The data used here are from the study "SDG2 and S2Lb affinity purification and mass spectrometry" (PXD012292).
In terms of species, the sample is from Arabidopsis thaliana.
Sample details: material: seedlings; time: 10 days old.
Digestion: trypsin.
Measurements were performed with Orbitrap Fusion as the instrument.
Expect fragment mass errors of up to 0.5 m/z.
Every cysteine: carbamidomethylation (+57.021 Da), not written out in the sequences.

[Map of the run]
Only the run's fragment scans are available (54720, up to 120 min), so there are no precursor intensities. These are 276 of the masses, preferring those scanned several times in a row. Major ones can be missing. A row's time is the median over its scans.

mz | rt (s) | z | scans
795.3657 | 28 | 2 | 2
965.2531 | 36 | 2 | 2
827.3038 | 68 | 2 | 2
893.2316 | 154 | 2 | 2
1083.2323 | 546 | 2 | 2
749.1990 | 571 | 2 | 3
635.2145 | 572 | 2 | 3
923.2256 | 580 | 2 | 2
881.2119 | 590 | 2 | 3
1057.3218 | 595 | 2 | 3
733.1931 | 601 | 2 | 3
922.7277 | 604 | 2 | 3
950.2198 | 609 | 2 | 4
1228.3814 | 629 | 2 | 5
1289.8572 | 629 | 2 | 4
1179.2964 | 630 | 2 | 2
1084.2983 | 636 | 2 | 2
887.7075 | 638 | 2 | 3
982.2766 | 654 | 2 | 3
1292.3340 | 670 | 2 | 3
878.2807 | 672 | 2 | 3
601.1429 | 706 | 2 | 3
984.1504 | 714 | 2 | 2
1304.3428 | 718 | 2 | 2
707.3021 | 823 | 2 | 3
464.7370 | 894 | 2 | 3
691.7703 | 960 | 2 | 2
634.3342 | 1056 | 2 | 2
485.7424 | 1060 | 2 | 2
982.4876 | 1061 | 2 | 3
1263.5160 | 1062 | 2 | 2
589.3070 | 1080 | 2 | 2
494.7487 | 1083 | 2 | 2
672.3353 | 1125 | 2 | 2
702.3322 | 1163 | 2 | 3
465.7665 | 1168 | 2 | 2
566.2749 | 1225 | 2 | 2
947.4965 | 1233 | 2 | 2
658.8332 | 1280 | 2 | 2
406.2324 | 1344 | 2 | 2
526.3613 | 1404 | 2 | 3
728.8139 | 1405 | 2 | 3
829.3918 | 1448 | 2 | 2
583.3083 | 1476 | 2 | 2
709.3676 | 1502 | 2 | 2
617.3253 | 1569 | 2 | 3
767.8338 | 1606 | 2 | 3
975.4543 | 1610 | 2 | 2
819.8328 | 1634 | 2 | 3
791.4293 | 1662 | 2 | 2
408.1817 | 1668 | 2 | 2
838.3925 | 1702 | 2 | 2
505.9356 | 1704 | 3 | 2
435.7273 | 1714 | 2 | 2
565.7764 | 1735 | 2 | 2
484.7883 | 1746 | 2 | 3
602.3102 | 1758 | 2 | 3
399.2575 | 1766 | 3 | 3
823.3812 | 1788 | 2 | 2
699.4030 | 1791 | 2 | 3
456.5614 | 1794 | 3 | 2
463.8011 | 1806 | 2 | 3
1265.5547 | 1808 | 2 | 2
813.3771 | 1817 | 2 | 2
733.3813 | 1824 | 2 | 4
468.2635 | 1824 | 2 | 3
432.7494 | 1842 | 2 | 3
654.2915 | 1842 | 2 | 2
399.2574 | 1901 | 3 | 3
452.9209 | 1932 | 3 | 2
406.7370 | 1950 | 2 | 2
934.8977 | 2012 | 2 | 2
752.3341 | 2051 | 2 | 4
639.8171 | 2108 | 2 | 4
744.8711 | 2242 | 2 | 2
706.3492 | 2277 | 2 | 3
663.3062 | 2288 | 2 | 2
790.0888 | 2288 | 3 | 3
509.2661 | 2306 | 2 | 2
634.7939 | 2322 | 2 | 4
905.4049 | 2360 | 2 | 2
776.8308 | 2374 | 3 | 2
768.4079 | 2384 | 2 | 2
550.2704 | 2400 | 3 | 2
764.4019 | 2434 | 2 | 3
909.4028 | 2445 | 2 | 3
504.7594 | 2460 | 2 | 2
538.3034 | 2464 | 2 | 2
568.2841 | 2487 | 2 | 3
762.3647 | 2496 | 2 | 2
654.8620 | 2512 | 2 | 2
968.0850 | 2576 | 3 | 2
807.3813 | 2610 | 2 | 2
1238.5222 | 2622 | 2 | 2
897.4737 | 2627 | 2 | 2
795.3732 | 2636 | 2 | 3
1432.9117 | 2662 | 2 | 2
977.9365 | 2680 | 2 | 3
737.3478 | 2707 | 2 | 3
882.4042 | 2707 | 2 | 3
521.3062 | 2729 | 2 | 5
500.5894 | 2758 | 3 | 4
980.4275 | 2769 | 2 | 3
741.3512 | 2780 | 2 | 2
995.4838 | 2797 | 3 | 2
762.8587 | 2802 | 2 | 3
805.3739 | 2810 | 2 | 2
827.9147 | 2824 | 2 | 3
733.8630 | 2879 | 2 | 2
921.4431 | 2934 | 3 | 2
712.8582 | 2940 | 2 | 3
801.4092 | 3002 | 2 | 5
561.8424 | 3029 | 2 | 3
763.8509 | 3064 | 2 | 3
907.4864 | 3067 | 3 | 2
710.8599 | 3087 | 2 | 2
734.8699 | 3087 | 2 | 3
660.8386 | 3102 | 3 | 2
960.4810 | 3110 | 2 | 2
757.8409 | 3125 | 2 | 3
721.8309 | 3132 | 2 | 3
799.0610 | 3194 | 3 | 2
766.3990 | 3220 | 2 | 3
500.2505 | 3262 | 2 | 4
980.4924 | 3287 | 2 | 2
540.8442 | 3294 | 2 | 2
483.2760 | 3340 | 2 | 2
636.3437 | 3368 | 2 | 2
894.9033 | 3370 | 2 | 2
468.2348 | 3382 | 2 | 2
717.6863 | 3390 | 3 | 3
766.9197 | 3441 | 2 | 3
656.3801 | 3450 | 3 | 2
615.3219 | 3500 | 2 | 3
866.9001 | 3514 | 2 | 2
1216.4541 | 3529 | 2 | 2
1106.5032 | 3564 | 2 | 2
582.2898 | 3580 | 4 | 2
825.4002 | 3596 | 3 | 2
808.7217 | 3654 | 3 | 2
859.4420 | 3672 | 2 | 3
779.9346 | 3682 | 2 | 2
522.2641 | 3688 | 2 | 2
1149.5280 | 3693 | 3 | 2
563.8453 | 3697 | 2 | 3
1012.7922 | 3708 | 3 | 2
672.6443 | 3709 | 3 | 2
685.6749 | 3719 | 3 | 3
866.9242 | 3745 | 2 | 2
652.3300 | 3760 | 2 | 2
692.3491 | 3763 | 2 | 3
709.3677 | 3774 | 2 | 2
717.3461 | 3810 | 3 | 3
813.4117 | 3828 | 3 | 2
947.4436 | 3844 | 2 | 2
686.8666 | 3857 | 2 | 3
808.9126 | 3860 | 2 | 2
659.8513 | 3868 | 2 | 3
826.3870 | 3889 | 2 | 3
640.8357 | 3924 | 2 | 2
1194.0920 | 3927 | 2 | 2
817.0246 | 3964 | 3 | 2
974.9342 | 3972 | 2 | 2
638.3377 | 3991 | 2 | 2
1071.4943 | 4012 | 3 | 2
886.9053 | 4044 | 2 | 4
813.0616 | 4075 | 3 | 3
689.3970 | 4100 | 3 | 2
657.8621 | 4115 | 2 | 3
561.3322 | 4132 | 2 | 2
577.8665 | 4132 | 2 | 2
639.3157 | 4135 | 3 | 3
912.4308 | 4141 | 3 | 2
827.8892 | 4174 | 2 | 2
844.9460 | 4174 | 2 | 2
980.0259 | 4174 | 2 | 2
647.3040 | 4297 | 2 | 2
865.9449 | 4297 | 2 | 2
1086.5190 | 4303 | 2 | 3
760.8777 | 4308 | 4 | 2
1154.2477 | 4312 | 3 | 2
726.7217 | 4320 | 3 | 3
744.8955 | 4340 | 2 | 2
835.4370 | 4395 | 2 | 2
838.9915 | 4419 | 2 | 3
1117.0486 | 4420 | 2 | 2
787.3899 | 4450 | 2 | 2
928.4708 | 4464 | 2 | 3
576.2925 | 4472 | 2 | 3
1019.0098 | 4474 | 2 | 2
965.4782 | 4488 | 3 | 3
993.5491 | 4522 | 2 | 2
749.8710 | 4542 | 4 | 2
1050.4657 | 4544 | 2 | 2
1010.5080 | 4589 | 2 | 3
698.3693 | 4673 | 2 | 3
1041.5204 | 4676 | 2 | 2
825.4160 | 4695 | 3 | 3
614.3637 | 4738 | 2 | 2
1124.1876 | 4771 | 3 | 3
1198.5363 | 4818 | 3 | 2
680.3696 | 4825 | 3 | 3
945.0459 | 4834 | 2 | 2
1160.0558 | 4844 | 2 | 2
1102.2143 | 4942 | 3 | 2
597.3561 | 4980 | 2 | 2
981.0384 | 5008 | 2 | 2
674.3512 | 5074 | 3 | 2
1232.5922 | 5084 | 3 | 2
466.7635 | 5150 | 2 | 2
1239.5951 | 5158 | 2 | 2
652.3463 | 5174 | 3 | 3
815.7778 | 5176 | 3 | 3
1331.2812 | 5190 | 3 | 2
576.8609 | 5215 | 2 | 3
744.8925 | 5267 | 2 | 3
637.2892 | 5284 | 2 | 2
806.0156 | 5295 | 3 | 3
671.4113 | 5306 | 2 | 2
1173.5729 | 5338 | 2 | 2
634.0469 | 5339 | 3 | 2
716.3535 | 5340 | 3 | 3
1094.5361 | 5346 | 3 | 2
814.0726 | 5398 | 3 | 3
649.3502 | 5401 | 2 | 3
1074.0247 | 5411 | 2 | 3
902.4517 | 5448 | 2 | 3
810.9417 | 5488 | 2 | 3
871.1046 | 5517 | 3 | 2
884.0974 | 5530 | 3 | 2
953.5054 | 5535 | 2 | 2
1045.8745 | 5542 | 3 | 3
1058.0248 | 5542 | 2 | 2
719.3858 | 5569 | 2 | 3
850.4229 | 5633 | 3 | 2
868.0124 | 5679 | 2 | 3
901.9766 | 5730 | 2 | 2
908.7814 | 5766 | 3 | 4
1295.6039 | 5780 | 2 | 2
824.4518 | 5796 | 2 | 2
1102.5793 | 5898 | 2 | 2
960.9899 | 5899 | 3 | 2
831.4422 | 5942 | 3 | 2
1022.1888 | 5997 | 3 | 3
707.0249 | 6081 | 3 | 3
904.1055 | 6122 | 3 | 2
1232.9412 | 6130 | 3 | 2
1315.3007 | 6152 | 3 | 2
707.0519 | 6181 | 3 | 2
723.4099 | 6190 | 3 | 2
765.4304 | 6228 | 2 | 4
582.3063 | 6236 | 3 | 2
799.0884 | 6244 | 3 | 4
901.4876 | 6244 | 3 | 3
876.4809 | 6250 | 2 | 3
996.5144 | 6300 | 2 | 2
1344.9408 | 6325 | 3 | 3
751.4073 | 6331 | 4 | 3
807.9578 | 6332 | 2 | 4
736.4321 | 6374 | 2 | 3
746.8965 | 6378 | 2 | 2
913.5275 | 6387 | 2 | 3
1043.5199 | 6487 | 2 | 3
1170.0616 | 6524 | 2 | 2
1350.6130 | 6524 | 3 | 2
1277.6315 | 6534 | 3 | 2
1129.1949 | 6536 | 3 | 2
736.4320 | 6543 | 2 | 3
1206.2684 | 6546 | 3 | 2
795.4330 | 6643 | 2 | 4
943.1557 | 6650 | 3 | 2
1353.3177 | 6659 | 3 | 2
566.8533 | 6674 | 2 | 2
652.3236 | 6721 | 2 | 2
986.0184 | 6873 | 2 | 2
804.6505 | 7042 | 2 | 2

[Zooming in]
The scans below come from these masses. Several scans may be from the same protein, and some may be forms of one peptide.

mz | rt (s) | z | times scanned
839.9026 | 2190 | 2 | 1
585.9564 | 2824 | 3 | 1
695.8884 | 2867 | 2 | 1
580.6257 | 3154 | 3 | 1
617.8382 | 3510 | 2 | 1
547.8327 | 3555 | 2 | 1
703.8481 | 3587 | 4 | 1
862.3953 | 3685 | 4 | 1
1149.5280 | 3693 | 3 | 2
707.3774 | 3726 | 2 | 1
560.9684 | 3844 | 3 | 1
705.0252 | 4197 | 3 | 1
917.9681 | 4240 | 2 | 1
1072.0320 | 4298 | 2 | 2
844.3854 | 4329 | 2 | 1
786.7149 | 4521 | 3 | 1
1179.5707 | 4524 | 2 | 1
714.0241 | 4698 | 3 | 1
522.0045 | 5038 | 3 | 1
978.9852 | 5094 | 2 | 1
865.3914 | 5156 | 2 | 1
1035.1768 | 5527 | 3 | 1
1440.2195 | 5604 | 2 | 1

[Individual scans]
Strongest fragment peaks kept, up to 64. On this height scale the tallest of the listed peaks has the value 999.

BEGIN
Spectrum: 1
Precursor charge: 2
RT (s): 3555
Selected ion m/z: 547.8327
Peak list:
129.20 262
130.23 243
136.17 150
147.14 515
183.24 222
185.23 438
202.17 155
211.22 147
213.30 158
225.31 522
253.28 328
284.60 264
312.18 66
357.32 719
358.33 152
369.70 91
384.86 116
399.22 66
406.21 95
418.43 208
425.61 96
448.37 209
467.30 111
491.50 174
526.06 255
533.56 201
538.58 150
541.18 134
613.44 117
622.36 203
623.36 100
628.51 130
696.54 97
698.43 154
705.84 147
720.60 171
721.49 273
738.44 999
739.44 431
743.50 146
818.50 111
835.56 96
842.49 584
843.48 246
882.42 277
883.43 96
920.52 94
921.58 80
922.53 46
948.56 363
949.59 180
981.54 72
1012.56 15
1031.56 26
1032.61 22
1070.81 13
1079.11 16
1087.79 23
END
Suggested sequence: none found

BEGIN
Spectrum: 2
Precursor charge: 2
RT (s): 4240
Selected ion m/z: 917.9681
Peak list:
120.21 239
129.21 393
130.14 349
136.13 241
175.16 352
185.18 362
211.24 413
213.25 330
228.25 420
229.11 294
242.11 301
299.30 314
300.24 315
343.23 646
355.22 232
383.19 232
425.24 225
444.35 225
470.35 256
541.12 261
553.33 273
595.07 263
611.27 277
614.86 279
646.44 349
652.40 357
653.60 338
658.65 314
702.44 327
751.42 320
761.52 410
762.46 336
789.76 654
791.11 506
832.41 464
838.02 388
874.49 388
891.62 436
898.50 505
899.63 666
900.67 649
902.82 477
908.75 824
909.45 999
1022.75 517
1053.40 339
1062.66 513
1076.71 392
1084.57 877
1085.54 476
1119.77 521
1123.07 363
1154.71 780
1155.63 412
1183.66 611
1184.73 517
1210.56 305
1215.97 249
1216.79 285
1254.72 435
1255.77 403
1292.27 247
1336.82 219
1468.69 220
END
Suggested sequence: GPVIDAVVWHDGEVWR
Confidence: confident
Could also be: -
Annotated peaks:
175.16	y1
343.23	y2-H2O
553.33	b6
614.86	b12-H2O++
646.44	y5
652.40	b7
751.42	b8
761.52	y6
898.50	y7
909.45	parent-H2O++
1084.57	y8
1085.54	y8 isotope
1183.66	y9
1184.73	y9 isotope
1336.82	y11-NH3
1468.69	y12

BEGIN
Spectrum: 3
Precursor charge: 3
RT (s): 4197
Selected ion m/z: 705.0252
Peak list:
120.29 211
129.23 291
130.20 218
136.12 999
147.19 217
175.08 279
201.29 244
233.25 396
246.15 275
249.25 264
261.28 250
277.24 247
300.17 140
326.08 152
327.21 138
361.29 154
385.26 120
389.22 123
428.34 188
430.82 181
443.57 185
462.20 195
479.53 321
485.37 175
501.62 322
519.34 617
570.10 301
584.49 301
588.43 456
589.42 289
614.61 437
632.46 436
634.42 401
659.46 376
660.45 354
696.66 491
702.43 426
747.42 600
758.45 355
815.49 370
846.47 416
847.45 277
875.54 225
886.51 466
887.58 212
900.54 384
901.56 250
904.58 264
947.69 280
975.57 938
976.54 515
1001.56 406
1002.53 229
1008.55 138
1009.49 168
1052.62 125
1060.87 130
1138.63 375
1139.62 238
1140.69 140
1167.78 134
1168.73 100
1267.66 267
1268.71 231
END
Suggested sequence: RVLFSDVSAYEVDLGTDAR
Confidence: confident
Could also be: -
Annotated peaks:
120.29	imm F
129.23	a1
136.12	imm Y
175.08	y1
246.15	y2
361.29	y3
462.20	y4
479.53	b9-H2O++ or y9-H2O++
519.34	y5
570.10	b10++ or y10++
632.46	y6
634.42	b11++
747.42	y7
846.47	y8
847.45	y8 isotope
886.51	b8-H2O
904.58	b8
975.57	y9 or b9
1138.63	y10 or b10
1267.66	b11
1268.71	b11 isotope

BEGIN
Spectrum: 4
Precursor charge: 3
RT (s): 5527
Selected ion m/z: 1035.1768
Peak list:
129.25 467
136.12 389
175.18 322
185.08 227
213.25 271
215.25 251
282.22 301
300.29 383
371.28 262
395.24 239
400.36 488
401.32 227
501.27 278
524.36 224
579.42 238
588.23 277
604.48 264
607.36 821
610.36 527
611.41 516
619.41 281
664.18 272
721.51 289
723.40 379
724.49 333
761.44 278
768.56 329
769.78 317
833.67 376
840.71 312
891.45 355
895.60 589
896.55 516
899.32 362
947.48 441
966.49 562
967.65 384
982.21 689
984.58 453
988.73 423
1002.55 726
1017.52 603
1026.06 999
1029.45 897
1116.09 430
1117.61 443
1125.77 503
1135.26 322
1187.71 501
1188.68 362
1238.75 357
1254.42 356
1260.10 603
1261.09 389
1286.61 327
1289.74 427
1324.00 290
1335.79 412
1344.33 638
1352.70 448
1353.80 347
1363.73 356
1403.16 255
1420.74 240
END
Suggested sequence: ALIAALEHNCDLVNMSYGEPALLPDYGR isolated at M+1
Confidence: probable
Could also be: -
Annotated peaks:
136.12	imm Y
175.18	y1
185.08	b2
215.25	y2-NH3
395.24	y3
501.27	y9++
607.36	y5
833.67	b15++ or y7
891.45	y16++
1187.71	y11
1188.68	y11 isotope
1403.16	y25++
1420.74	b13

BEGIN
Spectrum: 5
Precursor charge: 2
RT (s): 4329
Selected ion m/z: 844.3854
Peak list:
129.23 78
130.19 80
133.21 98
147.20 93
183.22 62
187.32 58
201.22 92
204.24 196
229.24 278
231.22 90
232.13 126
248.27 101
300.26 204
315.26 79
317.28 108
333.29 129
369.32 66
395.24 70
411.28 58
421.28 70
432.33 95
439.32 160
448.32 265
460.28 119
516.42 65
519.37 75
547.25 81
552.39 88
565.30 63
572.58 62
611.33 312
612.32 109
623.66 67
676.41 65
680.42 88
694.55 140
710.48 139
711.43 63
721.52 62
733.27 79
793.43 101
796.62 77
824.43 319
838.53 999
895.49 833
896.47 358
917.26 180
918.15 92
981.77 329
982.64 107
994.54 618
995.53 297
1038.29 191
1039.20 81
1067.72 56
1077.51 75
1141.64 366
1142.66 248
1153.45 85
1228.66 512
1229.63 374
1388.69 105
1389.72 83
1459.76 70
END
Suggested sequence: LDACSFVANVYDEGK
Confidence: confident
Could also be: -
Annotated peaks:
129.23	y1-H2O
130.19	y1-NH3
147.20	y1
187.32	y2-NH3
201.22	a2
204.24	y2
229.24	b2
300.26	b3
315.26	y3-H2O
333.29	y3
432.33	a4
439.32	y8-H2O++
448.32	y4
460.28	b4
519.37	a5
547.25	b5
611.33	y5
612.32	y5 isotope
676.41	b6-H2O
710.48	y6
711.43	y6 isotope
721.52	y13-H2O++
793.43	b7
824.43	y7
895.49	y8
896.47	y8 isotope
994.54	y9
995.53	y9 isotope
1077.51	b10
1141.64	y10
1142.66	y10 isotope
1228.66	y11
1229.63	y11 isotope
1388.69	y12
1389.72	y12 isotope
1459.76	y13

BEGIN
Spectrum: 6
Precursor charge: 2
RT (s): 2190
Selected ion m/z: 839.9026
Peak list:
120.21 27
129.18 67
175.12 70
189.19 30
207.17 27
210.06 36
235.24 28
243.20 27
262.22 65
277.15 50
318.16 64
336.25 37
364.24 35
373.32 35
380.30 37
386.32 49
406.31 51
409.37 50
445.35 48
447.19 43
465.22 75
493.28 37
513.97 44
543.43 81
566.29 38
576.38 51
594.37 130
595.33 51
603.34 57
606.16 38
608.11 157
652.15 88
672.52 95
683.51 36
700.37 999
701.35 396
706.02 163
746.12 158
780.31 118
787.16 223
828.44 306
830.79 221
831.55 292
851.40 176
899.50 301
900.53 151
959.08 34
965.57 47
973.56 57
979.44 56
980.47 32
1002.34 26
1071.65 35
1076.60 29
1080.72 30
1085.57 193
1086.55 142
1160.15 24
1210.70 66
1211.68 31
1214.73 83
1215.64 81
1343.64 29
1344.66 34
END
Suggested sequence: TSFEEWAKPGHFSR
Confidence: confident
Could also be: -
Annotated peaks:
120.21	imm F
175.12	y1
189.19	b2
262.22	y2
318.16	b3-H2O
336.25	b3
409.37	y3
447.19	b4-H2O
465.22	b4
543.43	y9++
566.29	a5
576.38	b5-H2O
594.37	b5
595.33	b5 isotope
603.34	y5
608.11	y10++
672.52	y11++
700.37	y6
701.35	y6 isotope
746.12	y12++
780.31	b6
828.44	y7
830.79	parent-H2O++
851.40	b7
899.50	y8
900.53	y8 isotope
979.44	b8
980.47	b8 isotope
1076.60	b9
1085.57	y9
1086.55	y9 isotope
1214.73	y10
1343.64	y11

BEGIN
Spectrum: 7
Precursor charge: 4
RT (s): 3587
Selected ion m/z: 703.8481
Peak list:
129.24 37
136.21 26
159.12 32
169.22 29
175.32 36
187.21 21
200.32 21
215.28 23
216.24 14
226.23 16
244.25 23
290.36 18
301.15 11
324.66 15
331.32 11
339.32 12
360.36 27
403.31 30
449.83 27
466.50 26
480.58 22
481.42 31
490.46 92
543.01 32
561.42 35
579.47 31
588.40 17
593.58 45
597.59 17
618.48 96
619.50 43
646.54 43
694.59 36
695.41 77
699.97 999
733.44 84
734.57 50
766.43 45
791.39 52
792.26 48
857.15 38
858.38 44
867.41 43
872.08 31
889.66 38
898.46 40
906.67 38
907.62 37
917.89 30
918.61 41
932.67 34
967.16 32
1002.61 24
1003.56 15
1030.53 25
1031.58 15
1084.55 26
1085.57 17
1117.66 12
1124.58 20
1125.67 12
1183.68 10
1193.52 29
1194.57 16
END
Compared with scan 2, the neutral mass is about 977.44 Da heavier. Recurring here: that scan's y1, y5, y7 and y8.
Suggested sequence: QADKYEDKGPVIDAVVWHDGEVWR
Confidence: probable
Could also be: -
Annotated peaks:
136.21	imm Y
159.12	imm W
175.32	y1
200.32	b2
543.01	y8++
646.54	y5
898.46	y7
1084.55	y8
1085.57	y8 isotope

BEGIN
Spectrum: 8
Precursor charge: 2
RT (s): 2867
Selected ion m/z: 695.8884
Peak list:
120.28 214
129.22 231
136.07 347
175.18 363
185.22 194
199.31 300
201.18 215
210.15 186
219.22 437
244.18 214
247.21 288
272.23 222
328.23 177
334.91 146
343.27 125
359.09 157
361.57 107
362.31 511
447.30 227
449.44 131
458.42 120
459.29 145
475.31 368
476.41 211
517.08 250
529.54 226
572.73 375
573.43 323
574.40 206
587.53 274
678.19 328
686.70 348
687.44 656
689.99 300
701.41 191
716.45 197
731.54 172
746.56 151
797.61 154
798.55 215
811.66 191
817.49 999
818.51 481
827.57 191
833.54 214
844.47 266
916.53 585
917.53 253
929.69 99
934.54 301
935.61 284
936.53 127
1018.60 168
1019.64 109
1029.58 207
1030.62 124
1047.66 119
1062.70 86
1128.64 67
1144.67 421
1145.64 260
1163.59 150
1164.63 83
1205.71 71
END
Suggested sequence: FVDLVTEAVNKR
Confidence: confident
Could also be: -
Annotated peaks:
175.18	y1
219.22	a2
247.21	b2
362.31	b3
447.30	a4
475.31	b4
572.73	y10++
574.40	b5
587.53	y5
686.70	parent-H2O++
716.45	y6
817.49	y7
818.51	y7 isotope
916.53	y8
917.53	y8 isotope
1029.58	y9
1030.62	y9 isotope
1144.67	y10
1145.64	y10 isotope

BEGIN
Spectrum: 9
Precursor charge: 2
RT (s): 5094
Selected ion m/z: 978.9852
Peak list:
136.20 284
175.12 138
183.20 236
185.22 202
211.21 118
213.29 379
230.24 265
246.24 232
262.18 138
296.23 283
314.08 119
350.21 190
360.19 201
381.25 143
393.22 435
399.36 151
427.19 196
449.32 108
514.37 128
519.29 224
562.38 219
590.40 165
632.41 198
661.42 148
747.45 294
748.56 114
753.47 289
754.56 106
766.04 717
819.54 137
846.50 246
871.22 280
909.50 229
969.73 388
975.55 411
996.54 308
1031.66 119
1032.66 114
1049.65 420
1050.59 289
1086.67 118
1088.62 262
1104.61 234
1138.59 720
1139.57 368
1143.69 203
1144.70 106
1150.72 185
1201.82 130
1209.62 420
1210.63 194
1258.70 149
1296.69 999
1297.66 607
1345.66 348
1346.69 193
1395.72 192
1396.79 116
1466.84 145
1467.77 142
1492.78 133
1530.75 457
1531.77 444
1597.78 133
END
Relative to scan 3, this peptide measures about 156.10 Da lighter. Recurring here: scan 3's y1, y2, y5, y6, y7 and y8.
Suggested sequence: VLFSDVSAYEVDLGTDAR
Confidence: confident
Could also be: -
Annotated peaks:
136.20	imm Y
175.12	y1
185.22	a2
213.29	b2
246.24	y2
360.19	b3
519.29	y5
562.38	b5
632.41	y6
661.42	b6
747.45	y7
819.54	b8
846.50	y8
969.73	parent-H2O++
975.55	y9
1138.59	y10
1139.57	y10 isotope
1209.62	y11
1296.69	y12
1297.66	y12 isotope
1395.72	y13
1396.79	y13 isotope
1492.78	y14-H2O
1597.78	y15

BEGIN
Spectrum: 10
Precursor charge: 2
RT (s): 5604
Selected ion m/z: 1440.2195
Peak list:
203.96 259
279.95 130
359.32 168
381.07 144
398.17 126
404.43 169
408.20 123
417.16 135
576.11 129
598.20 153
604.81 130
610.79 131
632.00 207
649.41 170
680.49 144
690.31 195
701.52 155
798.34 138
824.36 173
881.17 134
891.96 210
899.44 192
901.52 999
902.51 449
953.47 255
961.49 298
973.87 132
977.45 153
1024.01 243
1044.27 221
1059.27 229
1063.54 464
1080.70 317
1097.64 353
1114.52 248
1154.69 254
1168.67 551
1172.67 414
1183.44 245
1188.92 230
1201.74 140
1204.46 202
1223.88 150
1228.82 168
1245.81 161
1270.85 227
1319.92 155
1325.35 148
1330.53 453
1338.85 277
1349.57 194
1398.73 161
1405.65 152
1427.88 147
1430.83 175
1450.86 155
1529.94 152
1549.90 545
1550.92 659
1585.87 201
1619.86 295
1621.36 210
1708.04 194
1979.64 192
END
Suggested sequence: GPTSDGDLGVCISAPGGAVAPVPTWTLQR
Confidence: probable
Could also be: -
Annotated peaks:
398.17	y3-H2O
899.44	b10
901.52	y7
902.51	y7 isotope
1059.27	b11
1080.70	y9-NH3
1097.64	y9
1154.69	b12-H2O
1168.67	y10
1172.67	b12
1183.44	y23++
1330.53	b14
1338.85	y12
1427.88	b15
1549.90	y15
1708.04	y17

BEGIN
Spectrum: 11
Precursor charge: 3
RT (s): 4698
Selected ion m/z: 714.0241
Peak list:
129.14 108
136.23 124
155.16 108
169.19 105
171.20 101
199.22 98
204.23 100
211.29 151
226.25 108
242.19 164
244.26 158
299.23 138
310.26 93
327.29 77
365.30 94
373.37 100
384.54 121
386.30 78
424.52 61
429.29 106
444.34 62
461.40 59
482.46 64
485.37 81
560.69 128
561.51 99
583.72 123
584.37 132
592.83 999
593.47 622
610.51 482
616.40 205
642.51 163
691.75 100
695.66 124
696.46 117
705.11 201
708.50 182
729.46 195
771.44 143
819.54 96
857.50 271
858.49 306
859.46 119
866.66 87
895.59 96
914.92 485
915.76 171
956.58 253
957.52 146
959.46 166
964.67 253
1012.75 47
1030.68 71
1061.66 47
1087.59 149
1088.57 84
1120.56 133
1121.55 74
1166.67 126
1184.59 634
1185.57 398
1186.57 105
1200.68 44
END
Suggested sequence: VAQWMLQVPGATSYM[Oxidation]GSIGK
Confidence: confident
Could also be: -
Annotated peaks:
129.14	y1-H2O
136.23	imm Y
171.20	b2
204.23	y2
299.23	b3
444.34	y5-NH3
461.40	y5
485.37	b4
592.83	y12++
616.40	b5
642.51	y13++
729.46	b6
771.44	y7
819.54	y16-H2O++
857.50	b7
858.49	y8
859.46	y8 isotope
956.58	b8
957.52	b8 isotope
959.46	y9
1030.68	y10
1087.59	y11
1088.57	y11 isotope
1184.59	y12
1185.57	y12 isotope

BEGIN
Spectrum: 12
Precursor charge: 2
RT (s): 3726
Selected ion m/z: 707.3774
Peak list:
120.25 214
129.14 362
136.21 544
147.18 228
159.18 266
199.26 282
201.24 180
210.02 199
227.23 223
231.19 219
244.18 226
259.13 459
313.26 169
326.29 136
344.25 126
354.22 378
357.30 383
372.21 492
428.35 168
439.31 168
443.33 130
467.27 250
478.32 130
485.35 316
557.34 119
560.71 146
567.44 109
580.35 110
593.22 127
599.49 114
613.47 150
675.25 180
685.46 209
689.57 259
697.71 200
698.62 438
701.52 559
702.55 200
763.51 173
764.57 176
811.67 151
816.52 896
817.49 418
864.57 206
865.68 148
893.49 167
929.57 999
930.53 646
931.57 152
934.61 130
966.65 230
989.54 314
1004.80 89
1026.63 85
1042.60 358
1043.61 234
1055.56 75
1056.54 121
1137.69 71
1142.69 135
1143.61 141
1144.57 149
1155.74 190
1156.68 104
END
Suggested sequence: EELLLDGSEAPIK
Confidence: confident
Could also be: -
Annotated peaks:
129.14	y1-H2O
147.18	y1
231.19	a2
259.13	b2
344.25	a3
354.22	b3-H2O
357.30	y3
372.21	b3
428.35	y4
467.27	b4-H2O
485.35	b4
557.34	y5
580.35	b5-H2O
685.46	a6
698.62	parent-H2O++
701.52	y7
702.55	y7 isotope
816.52	y8
817.49	y8 isotope
929.57	y9
930.53	y9 isotope
1042.60	y10
1043.61	y10 isotope
1137.69	y11-H2O
1155.74	y11
1156.68	y11 isotope

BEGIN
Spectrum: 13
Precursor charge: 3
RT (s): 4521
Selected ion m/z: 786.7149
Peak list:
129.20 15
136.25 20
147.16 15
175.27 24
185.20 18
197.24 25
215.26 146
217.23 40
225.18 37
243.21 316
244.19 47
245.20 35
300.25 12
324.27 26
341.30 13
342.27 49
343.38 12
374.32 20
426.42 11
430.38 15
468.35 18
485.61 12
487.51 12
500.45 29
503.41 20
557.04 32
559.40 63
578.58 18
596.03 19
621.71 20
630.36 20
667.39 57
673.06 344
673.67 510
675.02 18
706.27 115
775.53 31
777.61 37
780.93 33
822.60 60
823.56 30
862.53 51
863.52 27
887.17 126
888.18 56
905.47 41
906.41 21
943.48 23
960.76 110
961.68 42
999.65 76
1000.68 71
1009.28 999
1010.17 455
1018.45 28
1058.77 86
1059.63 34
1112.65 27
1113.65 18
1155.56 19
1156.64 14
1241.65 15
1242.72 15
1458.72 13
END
Suggested sequence: ELVPFEECLELHSTDEGVVR
Confidence: confident
Could also be: -
Annotated peaks:
175.27	y1
215.26	a2
225.18	b2-H2O
243.21	b2
324.27	b3-H2O
342.27	b3
430.38	y4
500.45	y9++
557.04	y10++
559.40	y5
673.06	y17+++
706.27	y18+++
775.53	y7
780.93	parent-H2O+++
822.60	y14++
862.53	y8
863.52	y8 isotope
887.17	y15++
960.76	y16++
999.65	y9
1009.28	y17++
1058.77	y18++
1112.65	y10
1113.65	y10 isotope
1241.65	y11

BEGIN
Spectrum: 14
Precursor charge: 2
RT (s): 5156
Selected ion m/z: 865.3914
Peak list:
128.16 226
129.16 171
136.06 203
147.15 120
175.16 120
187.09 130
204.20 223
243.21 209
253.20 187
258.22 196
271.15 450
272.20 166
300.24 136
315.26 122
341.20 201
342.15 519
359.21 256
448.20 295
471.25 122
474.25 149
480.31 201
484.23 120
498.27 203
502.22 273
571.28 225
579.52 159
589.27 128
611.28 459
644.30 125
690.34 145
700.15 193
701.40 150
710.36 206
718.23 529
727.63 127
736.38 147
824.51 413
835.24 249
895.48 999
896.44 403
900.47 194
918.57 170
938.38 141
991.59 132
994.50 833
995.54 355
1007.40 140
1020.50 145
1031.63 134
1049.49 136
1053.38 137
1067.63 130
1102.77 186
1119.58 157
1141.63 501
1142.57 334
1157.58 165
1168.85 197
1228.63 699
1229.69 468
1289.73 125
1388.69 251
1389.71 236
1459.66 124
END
Against scan 5, this peptide measures about 42.01 Da heavier. The peaks in common include that scan's y6, y7, y8, y9, y10, y11, y12 and y13. Shifted by that mass: scan 5's b2 to 271.15, b3 to 342.15, b4 to 502.22, b5 to 589.27, b7 to 835.24.
Suggested sequence: [Acetyl]-LDACSFVANVYDEGK
Confidence: probable
Could also be: -
Annotated peaks:
128.16	a1
136.06	imm Y
147.15	y1
187.09	y2-NH3
204.20	y2
243.21	a2
253.20	b2-H2O
271.15	b2
315.26	y3-H2O
342.15	b3
448.20	y4
474.25	a4
484.23	b4-H2O
502.22	b4
571.28	b5-H2O
589.27	b5
611.28	y5
710.36	y6
718.23	b6-H2O
736.38	b6
824.51	y7
835.24	b7
895.48	y8
896.44	y8 isotope
994.50	y9
995.54	y9 isotope
1020.50	b9
1119.58	b10
1141.63	y10
1142.57	y10 isotope
1228.63	y11
1229.69	y11 isotope
1388.69	y12
1389.71	y12 isotope
1459.66	y13

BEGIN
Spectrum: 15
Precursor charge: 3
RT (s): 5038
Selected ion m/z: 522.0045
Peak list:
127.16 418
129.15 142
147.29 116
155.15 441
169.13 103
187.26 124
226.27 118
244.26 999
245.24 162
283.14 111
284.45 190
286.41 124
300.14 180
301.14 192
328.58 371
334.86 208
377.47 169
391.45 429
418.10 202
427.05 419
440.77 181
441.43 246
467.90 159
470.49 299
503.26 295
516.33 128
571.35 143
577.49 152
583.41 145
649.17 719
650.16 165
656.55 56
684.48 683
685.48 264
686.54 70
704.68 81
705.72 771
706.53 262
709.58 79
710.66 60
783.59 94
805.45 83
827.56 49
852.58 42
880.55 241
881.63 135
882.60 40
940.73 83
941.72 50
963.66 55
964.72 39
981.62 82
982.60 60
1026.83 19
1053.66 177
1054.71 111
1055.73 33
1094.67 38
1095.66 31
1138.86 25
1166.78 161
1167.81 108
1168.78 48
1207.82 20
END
Suggested sequence: GPLFRIPVTIIIPK
Confidence: confident
Could also be: -
Annotated peaks:
127.16	a2
129.15	y1-H2O
147.29	y1
155.15	b2
226.27	y2-H2O
244.26	y2
286.41	b5++
391.45	b7++
440.77	y8++ or b8++
470.49	y4
503.26	y13+++
516.33	parent-H2O+++
571.35	b5
583.41	y5
649.17	y11++
656.55	a6
684.48	y6 or b6
705.72	y12++
709.58	b13++
783.59	y7
880.55	b8 or y8
963.66	b9-H2O
964.72	b9-H2O isotope
981.62	b9
982.60	b9 isotope
1094.67	b10
1095.66	b10 isotope
1207.82	b11

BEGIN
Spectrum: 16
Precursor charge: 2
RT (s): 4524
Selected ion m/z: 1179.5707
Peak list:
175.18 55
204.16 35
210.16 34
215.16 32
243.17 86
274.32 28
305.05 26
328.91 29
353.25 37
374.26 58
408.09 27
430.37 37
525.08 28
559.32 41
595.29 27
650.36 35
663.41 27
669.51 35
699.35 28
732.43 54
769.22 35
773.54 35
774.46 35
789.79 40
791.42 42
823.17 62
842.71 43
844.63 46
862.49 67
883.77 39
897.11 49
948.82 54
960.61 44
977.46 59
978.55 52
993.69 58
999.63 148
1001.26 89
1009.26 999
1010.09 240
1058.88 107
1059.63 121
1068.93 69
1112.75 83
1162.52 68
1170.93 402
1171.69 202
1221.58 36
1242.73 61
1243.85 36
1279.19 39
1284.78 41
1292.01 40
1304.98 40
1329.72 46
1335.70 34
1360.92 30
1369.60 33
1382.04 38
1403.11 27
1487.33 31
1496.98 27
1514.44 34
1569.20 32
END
The same neutral mass as scan 13, in a different charge state and at about the same time. The peaks in common include that scan's y4, y5, y8, y9, y10, y16++, y17++ and y18++.
Suggested sequence: ELVPFEECLELHSTDEGVVR
Confidence: confident
Could also be: -
Annotated peaks:
175.18	y1
215.16	a2
243.17	b2
274.32	y2
430.37	y4
559.32	y5
862.49	y8
960.61	y16++
999.63	y9
1009.26	y17++
1058.88	y18++
1112.75	y10
1170.93	parent-H2O++

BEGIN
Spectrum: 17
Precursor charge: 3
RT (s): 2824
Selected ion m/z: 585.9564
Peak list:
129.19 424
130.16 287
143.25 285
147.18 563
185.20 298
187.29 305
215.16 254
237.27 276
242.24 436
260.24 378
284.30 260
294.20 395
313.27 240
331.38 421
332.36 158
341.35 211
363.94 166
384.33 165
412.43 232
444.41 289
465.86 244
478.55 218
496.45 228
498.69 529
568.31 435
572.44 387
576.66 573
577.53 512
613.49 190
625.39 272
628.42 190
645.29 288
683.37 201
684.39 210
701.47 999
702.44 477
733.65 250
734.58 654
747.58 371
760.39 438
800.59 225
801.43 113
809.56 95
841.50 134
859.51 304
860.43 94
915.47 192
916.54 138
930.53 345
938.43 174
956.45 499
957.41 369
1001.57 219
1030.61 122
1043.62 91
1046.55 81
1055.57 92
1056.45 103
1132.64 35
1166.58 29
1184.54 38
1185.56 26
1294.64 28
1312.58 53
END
Suggested sequence: VHGW[Oxidation]ETDDVEQIAIK
Confidence: probable
Could also be: -
Annotated peaks:
129.19	y1-H2O
147.18	y1
237.27	b2
242.24	y2-H2O
260.24	y2
294.20	b3
313.27	y3-H2O or b5++
331.38	y3
363.94	b6++
412.43	b7-H2O++
444.41	y4
478.55	b8++
572.44	y5
625.39	b5
683.37	y6-H2O
684.39	y6-NH3
701.47	y6
702.44	y6 isotope
760.39	y13++
800.59	y7
801.43	y7 isotope
841.50	b7
915.47	y8
916.54	y8 isotope
938.43	b8-H2O
956.45	b8
957.41	b8 isotope
1030.61	y9
1055.57	b9
1166.58	b10-H2O
1184.54	b10
1185.56	b10 isotope
1294.64	b11-H2O
1312.58	b11

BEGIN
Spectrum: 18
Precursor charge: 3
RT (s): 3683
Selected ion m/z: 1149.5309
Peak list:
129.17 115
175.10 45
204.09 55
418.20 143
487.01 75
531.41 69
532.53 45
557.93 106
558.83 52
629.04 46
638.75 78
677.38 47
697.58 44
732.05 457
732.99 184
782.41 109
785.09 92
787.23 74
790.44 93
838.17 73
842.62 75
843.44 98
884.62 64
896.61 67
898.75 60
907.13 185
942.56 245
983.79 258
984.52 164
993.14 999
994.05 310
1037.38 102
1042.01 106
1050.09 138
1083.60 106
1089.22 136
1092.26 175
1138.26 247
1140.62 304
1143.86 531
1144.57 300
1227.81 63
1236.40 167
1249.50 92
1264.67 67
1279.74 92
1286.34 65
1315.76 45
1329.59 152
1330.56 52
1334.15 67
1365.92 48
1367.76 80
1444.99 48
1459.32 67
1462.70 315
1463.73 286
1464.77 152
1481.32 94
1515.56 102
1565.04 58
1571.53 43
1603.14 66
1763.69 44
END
Suggested sequence: KDATAAGVYVHYYEDEATPTGTCGVCVLGGER
Confidence: confident
Could also be: -
Annotated peaks:
175.10	y1
418.20	y4
531.41	y5
638.75	b12++
732.05	y14++
782.41	y15++
785.09	b14++
790.44	y7
842.62	b15++
907.13	b16++
942.56	b17++
993.14	b18++
1092.26	b20++
1143.86	parent-H2O+++
1236.40	y22++
1264.67	y12
1279.74	b24++
1462.70	y14
1463.73	y14 isotope
1515.56	b28++
1763.69	y17

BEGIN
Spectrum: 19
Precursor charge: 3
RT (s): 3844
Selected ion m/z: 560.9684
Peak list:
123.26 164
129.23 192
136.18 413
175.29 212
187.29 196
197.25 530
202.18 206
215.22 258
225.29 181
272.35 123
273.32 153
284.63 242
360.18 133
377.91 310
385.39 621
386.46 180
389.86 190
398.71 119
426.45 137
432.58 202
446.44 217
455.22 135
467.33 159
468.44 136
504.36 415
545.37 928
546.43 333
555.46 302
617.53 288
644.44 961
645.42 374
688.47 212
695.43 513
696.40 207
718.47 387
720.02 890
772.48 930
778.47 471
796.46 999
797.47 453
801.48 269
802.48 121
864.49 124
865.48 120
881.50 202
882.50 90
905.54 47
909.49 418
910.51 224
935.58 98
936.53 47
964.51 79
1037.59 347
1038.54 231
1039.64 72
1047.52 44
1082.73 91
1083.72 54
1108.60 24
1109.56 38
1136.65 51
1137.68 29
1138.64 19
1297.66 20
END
Suggested sequence: RFYIDTLQVCPLR
Confidence: confident
Could also be: -
Annotated peaks:
129.23	a1
136.18	imm Y
175.29	y1
273.32	y4++
385.39	y3
386.46	y3 isotope
389.86	b6-H2O++
398.71	b6++
446.44	b7-H2O++
455.22	b7++
467.33	b3
545.37	y4
546.43	y4 isotope
644.44	y5
645.42	y5 isotope
688.47	b11-H2O++
695.43	b5
696.40	b5 isotope
772.48	y6
778.47	b6-H2O
796.46	b6
797.47	b6 isotope
909.49	b7
910.51	b7 isotope
1037.59	b8
1038.54	b8 isotope
1136.65	b9
1137.68	b9 isotope

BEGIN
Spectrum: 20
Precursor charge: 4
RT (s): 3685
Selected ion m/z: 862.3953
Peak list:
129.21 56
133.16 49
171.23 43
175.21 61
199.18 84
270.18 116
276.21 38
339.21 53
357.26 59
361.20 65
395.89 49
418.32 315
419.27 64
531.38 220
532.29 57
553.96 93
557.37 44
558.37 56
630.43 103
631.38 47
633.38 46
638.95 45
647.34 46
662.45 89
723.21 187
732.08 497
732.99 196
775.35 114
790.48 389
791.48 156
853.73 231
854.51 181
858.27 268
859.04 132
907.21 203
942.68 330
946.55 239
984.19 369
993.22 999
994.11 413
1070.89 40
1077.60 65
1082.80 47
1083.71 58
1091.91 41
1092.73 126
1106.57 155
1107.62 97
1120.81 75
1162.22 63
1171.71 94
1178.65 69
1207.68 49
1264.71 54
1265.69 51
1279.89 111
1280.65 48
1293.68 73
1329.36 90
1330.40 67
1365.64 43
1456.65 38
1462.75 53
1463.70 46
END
The same neutral mass as scan 18, in a different charge state and at about the same time. Shared peaks include scan 18's b24++, y1, y4, y5, y7, y12, y14 and y14++.
Suggested sequence: KDATAAGVYVHYYEDEATPTGTCGVCVLGGER
Confidence: confident
Could also be: -
Annotated peaks:
175.21	y1
361.20	y3
395.89	y7++
418.32	y4
419.27	y4 isotope
531.38	y5
532.29	y5 isotope
553.96	y10++
557.37	b11++
558.37	b6
630.43	y6
631.38	y6 isotope
638.95	b12++
662.45	b18+++
732.08	y14++
790.48	y7
791.48	y7 isotope
853.73	b24+++
858.27	parent-H2O++++
907.21	b16++
942.68	b17++
946.55	y9
984.19	b18-H2O++
993.22	b18++
1106.57	y10
1107.62	y10 isotope
1120.81	b21++
1162.22	b22-H2O++
1207.68	y11
1264.71	y12
1265.69	y12 isotope
1279.89	b24++
1329.36	b25++
1365.64	y13
1462.75	y14
1463.70	y14 isotope

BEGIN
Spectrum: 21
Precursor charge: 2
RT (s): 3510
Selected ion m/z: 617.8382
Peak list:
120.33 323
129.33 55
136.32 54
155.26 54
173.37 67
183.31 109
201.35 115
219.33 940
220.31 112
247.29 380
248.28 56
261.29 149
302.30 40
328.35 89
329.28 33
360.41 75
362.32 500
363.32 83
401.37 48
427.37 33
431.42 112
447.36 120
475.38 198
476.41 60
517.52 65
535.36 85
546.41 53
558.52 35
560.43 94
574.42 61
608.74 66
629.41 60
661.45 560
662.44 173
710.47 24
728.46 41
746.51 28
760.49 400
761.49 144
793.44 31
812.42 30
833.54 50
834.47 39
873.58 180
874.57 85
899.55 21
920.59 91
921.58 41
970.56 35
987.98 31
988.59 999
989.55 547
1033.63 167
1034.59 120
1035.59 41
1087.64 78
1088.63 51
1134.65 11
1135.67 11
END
Against scan 8, this peptide measures about 156.10 Da lighter. Recurring here: scan 8's b2, b3, b4 and b5. Moved by the same mass: scan 8's y5 to 431.42 (y4 here), y6 to 560.43 (y5 here), y7 to 661.45 (y6 here), y8 to 760.49 (y7 here), y9 to 873.58 (y8 here).
Suggested sequence: FVDLVTEAVNK
Confidence: confident
Could also be: -
Annotated peaks:
219.33	a2
247.29	b2
261.29	y2
360.41	y3
362.32	b3
363.32	b3 isotope
431.42	y4
447.36	a4
475.38	b4
476.41	b4 isotope
546.41	a5
560.43	y5
574.42	b5
661.45	y6
662.44	y6 isotope
760.49	y7
761.49	y7 isotope
873.58	y8
874.57	y8 isotope
970.56	y9-H2O
988.59	y9
989.55	y9 isotope
1087.64	y10
1088.63	b10

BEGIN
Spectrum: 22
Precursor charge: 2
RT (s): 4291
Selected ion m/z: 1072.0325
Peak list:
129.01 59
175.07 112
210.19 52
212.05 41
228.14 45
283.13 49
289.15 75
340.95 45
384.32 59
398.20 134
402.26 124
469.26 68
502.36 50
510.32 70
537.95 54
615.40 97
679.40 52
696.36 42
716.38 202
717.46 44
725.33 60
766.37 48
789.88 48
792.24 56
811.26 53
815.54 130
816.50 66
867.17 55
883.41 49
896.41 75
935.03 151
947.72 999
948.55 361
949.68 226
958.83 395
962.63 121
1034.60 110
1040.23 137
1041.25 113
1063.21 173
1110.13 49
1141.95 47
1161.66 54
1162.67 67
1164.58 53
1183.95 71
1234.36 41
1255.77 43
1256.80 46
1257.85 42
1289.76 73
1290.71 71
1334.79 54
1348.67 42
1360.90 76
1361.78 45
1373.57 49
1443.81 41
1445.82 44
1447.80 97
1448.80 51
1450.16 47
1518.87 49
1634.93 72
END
Suggested sequence: [Acetyl]-ANPNADASAQQAFVTNVINR
Confidence: likely
Could also be: -
Annotated peaks:
175.07	y1
210.19	b2-H2O
228.14	b2
289.15	y2
384.32	y3-H2O
402.26	y3
510.32	b5
615.40	y5
679.40	b7-NH3
696.36	b7
716.38	y6
717.46	y6 isotope
766.37	b8-NH3
815.54	y7
816.50	y7 isotope
958.83	y18++
962.63	y8
1063.21	parent-H2O++
1161.66	y10
1164.58	b12-NH3
1289.76	y11
1290.71	y11 isotope
1360.90	y12
1361.78	y12 isotope
1447.80	y13
1448.80	y13 isotope
1518.87	y14

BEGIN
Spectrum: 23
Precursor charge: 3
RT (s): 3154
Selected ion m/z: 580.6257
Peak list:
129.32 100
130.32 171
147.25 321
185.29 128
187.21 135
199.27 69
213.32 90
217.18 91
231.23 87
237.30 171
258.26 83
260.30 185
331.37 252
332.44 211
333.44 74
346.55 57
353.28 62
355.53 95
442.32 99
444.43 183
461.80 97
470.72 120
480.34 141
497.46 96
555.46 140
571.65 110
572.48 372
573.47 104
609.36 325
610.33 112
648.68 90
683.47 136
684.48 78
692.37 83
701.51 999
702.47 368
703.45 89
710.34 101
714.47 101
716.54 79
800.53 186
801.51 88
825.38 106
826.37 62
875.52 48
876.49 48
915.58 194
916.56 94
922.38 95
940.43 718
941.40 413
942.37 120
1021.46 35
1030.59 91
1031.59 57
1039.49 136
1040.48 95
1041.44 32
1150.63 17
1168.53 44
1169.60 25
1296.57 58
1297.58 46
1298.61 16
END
Relative to scan 17, the neutral mass is about 15.99 Da lighter. Shared peaks include scan 17's y2, y3, y4, y5, y6, y7, y8 and y9. Shifted by that mass, divided by the ion's charge: that scan's b5 to 609.36, b7 to 825.38, b8 to 940.43, b8++ to 470.72, b9 to 1039.49.
Suggested sequence: VHGWETDDVEQIAIK
Confidence: confident
Could also be: -
Annotated peaks:
147.25	y1
237.30	b2
260.30	y2
331.37	y3
444.43	y4
461.80	b8-H2O++
470.72	b8++
480.34	b4
555.46	y5-NH3
572.48	y5
573.47	y5 isotope
609.36	b5
610.33	b5 isotope
648.68	b11++
683.47	y6-H2O
692.37	b6-H2O
701.51	y6
702.47	y6 isotope
710.34	b6
800.53	y7
801.51	y7 isotope
825.38	b7
826.37	b7 isotope
915.58	y8
916.56	y8 isotope
940.43	b8
941.40	b8 isotope
1021.46	b9-H2O
1030.59	y9
1031.59	y9 isotope
1039.49	b9
1040.48	b9 isotope
1150.63	b10-H2O
1168.53	b10
1169.60	b10 isotope
1296.57	b11
1297.58	b11 isotope

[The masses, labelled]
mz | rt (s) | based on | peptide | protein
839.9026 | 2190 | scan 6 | TSFEEWAKPGHFSR | psaA
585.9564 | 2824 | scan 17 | VHGW[Oxidation]ETDDVEQIAIK | ADK1
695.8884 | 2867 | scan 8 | FVDLVTEAVNKR | TPP2
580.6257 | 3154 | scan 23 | VHGWETDDVEQIAIK | ADK1
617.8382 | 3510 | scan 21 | FVDLVTEAVNK | TPP2
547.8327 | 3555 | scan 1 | unassigned | -
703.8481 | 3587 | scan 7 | QADKYEDKGPVIDAVVWHDGEVWR | TPP2
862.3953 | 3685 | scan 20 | KDATAAGVYVHYYEDEATPTGTCGVCVLGGER | ADK1
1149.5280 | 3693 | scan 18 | KDATAAGVYVHYYEDEATPTGTCGVCVLGGER | ADK1
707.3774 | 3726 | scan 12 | EELLLDGSEAPIK | TPP2
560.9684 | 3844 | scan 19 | RFYIDTLQVCPLR | TPP2
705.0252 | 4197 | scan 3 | RVLFSDVSAYEVDLGTDAR | CPN10-2
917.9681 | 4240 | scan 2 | GPVIDAVVWHDGEVWR | TPP2
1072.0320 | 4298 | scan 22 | [Acetyl]-ANPNADASAQQAFVTNVINR (uncertain) | ESM1, if the peptide is right
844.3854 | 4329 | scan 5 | LDACSFVANVYDEGK | TPP2
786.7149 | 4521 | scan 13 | ELVPFEECLELHSTDEGVVR | TPP2
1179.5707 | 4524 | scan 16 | ELVPFEECLELHSTDEGVVR | TPP2
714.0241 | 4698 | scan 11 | VAQWMLQVPGATSYM[Oxidation]GSIGK | ADK1
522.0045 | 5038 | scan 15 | GPLFRIPVTIIIPK | TPP2
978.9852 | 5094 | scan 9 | VLFSDVSAYEVDLGTDAR | CPN10-2
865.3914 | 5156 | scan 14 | [Acetyl]-LDACSFVANVYDEGK | TPP2
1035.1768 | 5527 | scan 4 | ALIAALEHNCDLVNMSYGEPALLPDYGR isolated at M+1 | TPP2
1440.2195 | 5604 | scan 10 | GPTSDGDLGVCISAPGGAVAPVPTWTLQR | TPP2

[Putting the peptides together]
- Scans 2, 4, 5, 7, 8, 10, 12, 13, 14, 15, 16, 19 and 21: 11 peptides of Tripeptidyl-peptidase 2 (TPP2, F4JVN6). These scans cover residues 286-309, 347-361, 421-460, 522-550, 681-700, 743-756, 805-817 and 880-892 of its 1380 residues.
- Scans 3 and 9: 2 peptides of 10 kDa chaperonin 2, chloroplastic (CPN10-2, O80504). These scans cover residues 107-125 of its 139 residues.
- Scans 11, 17, 18, 20 and 23: 3 peptides of Adenosine kinase 1 (ADK1, Q9SF85). These scans cover residues 73-92, 101-132 and 232-246 of its 344 residues.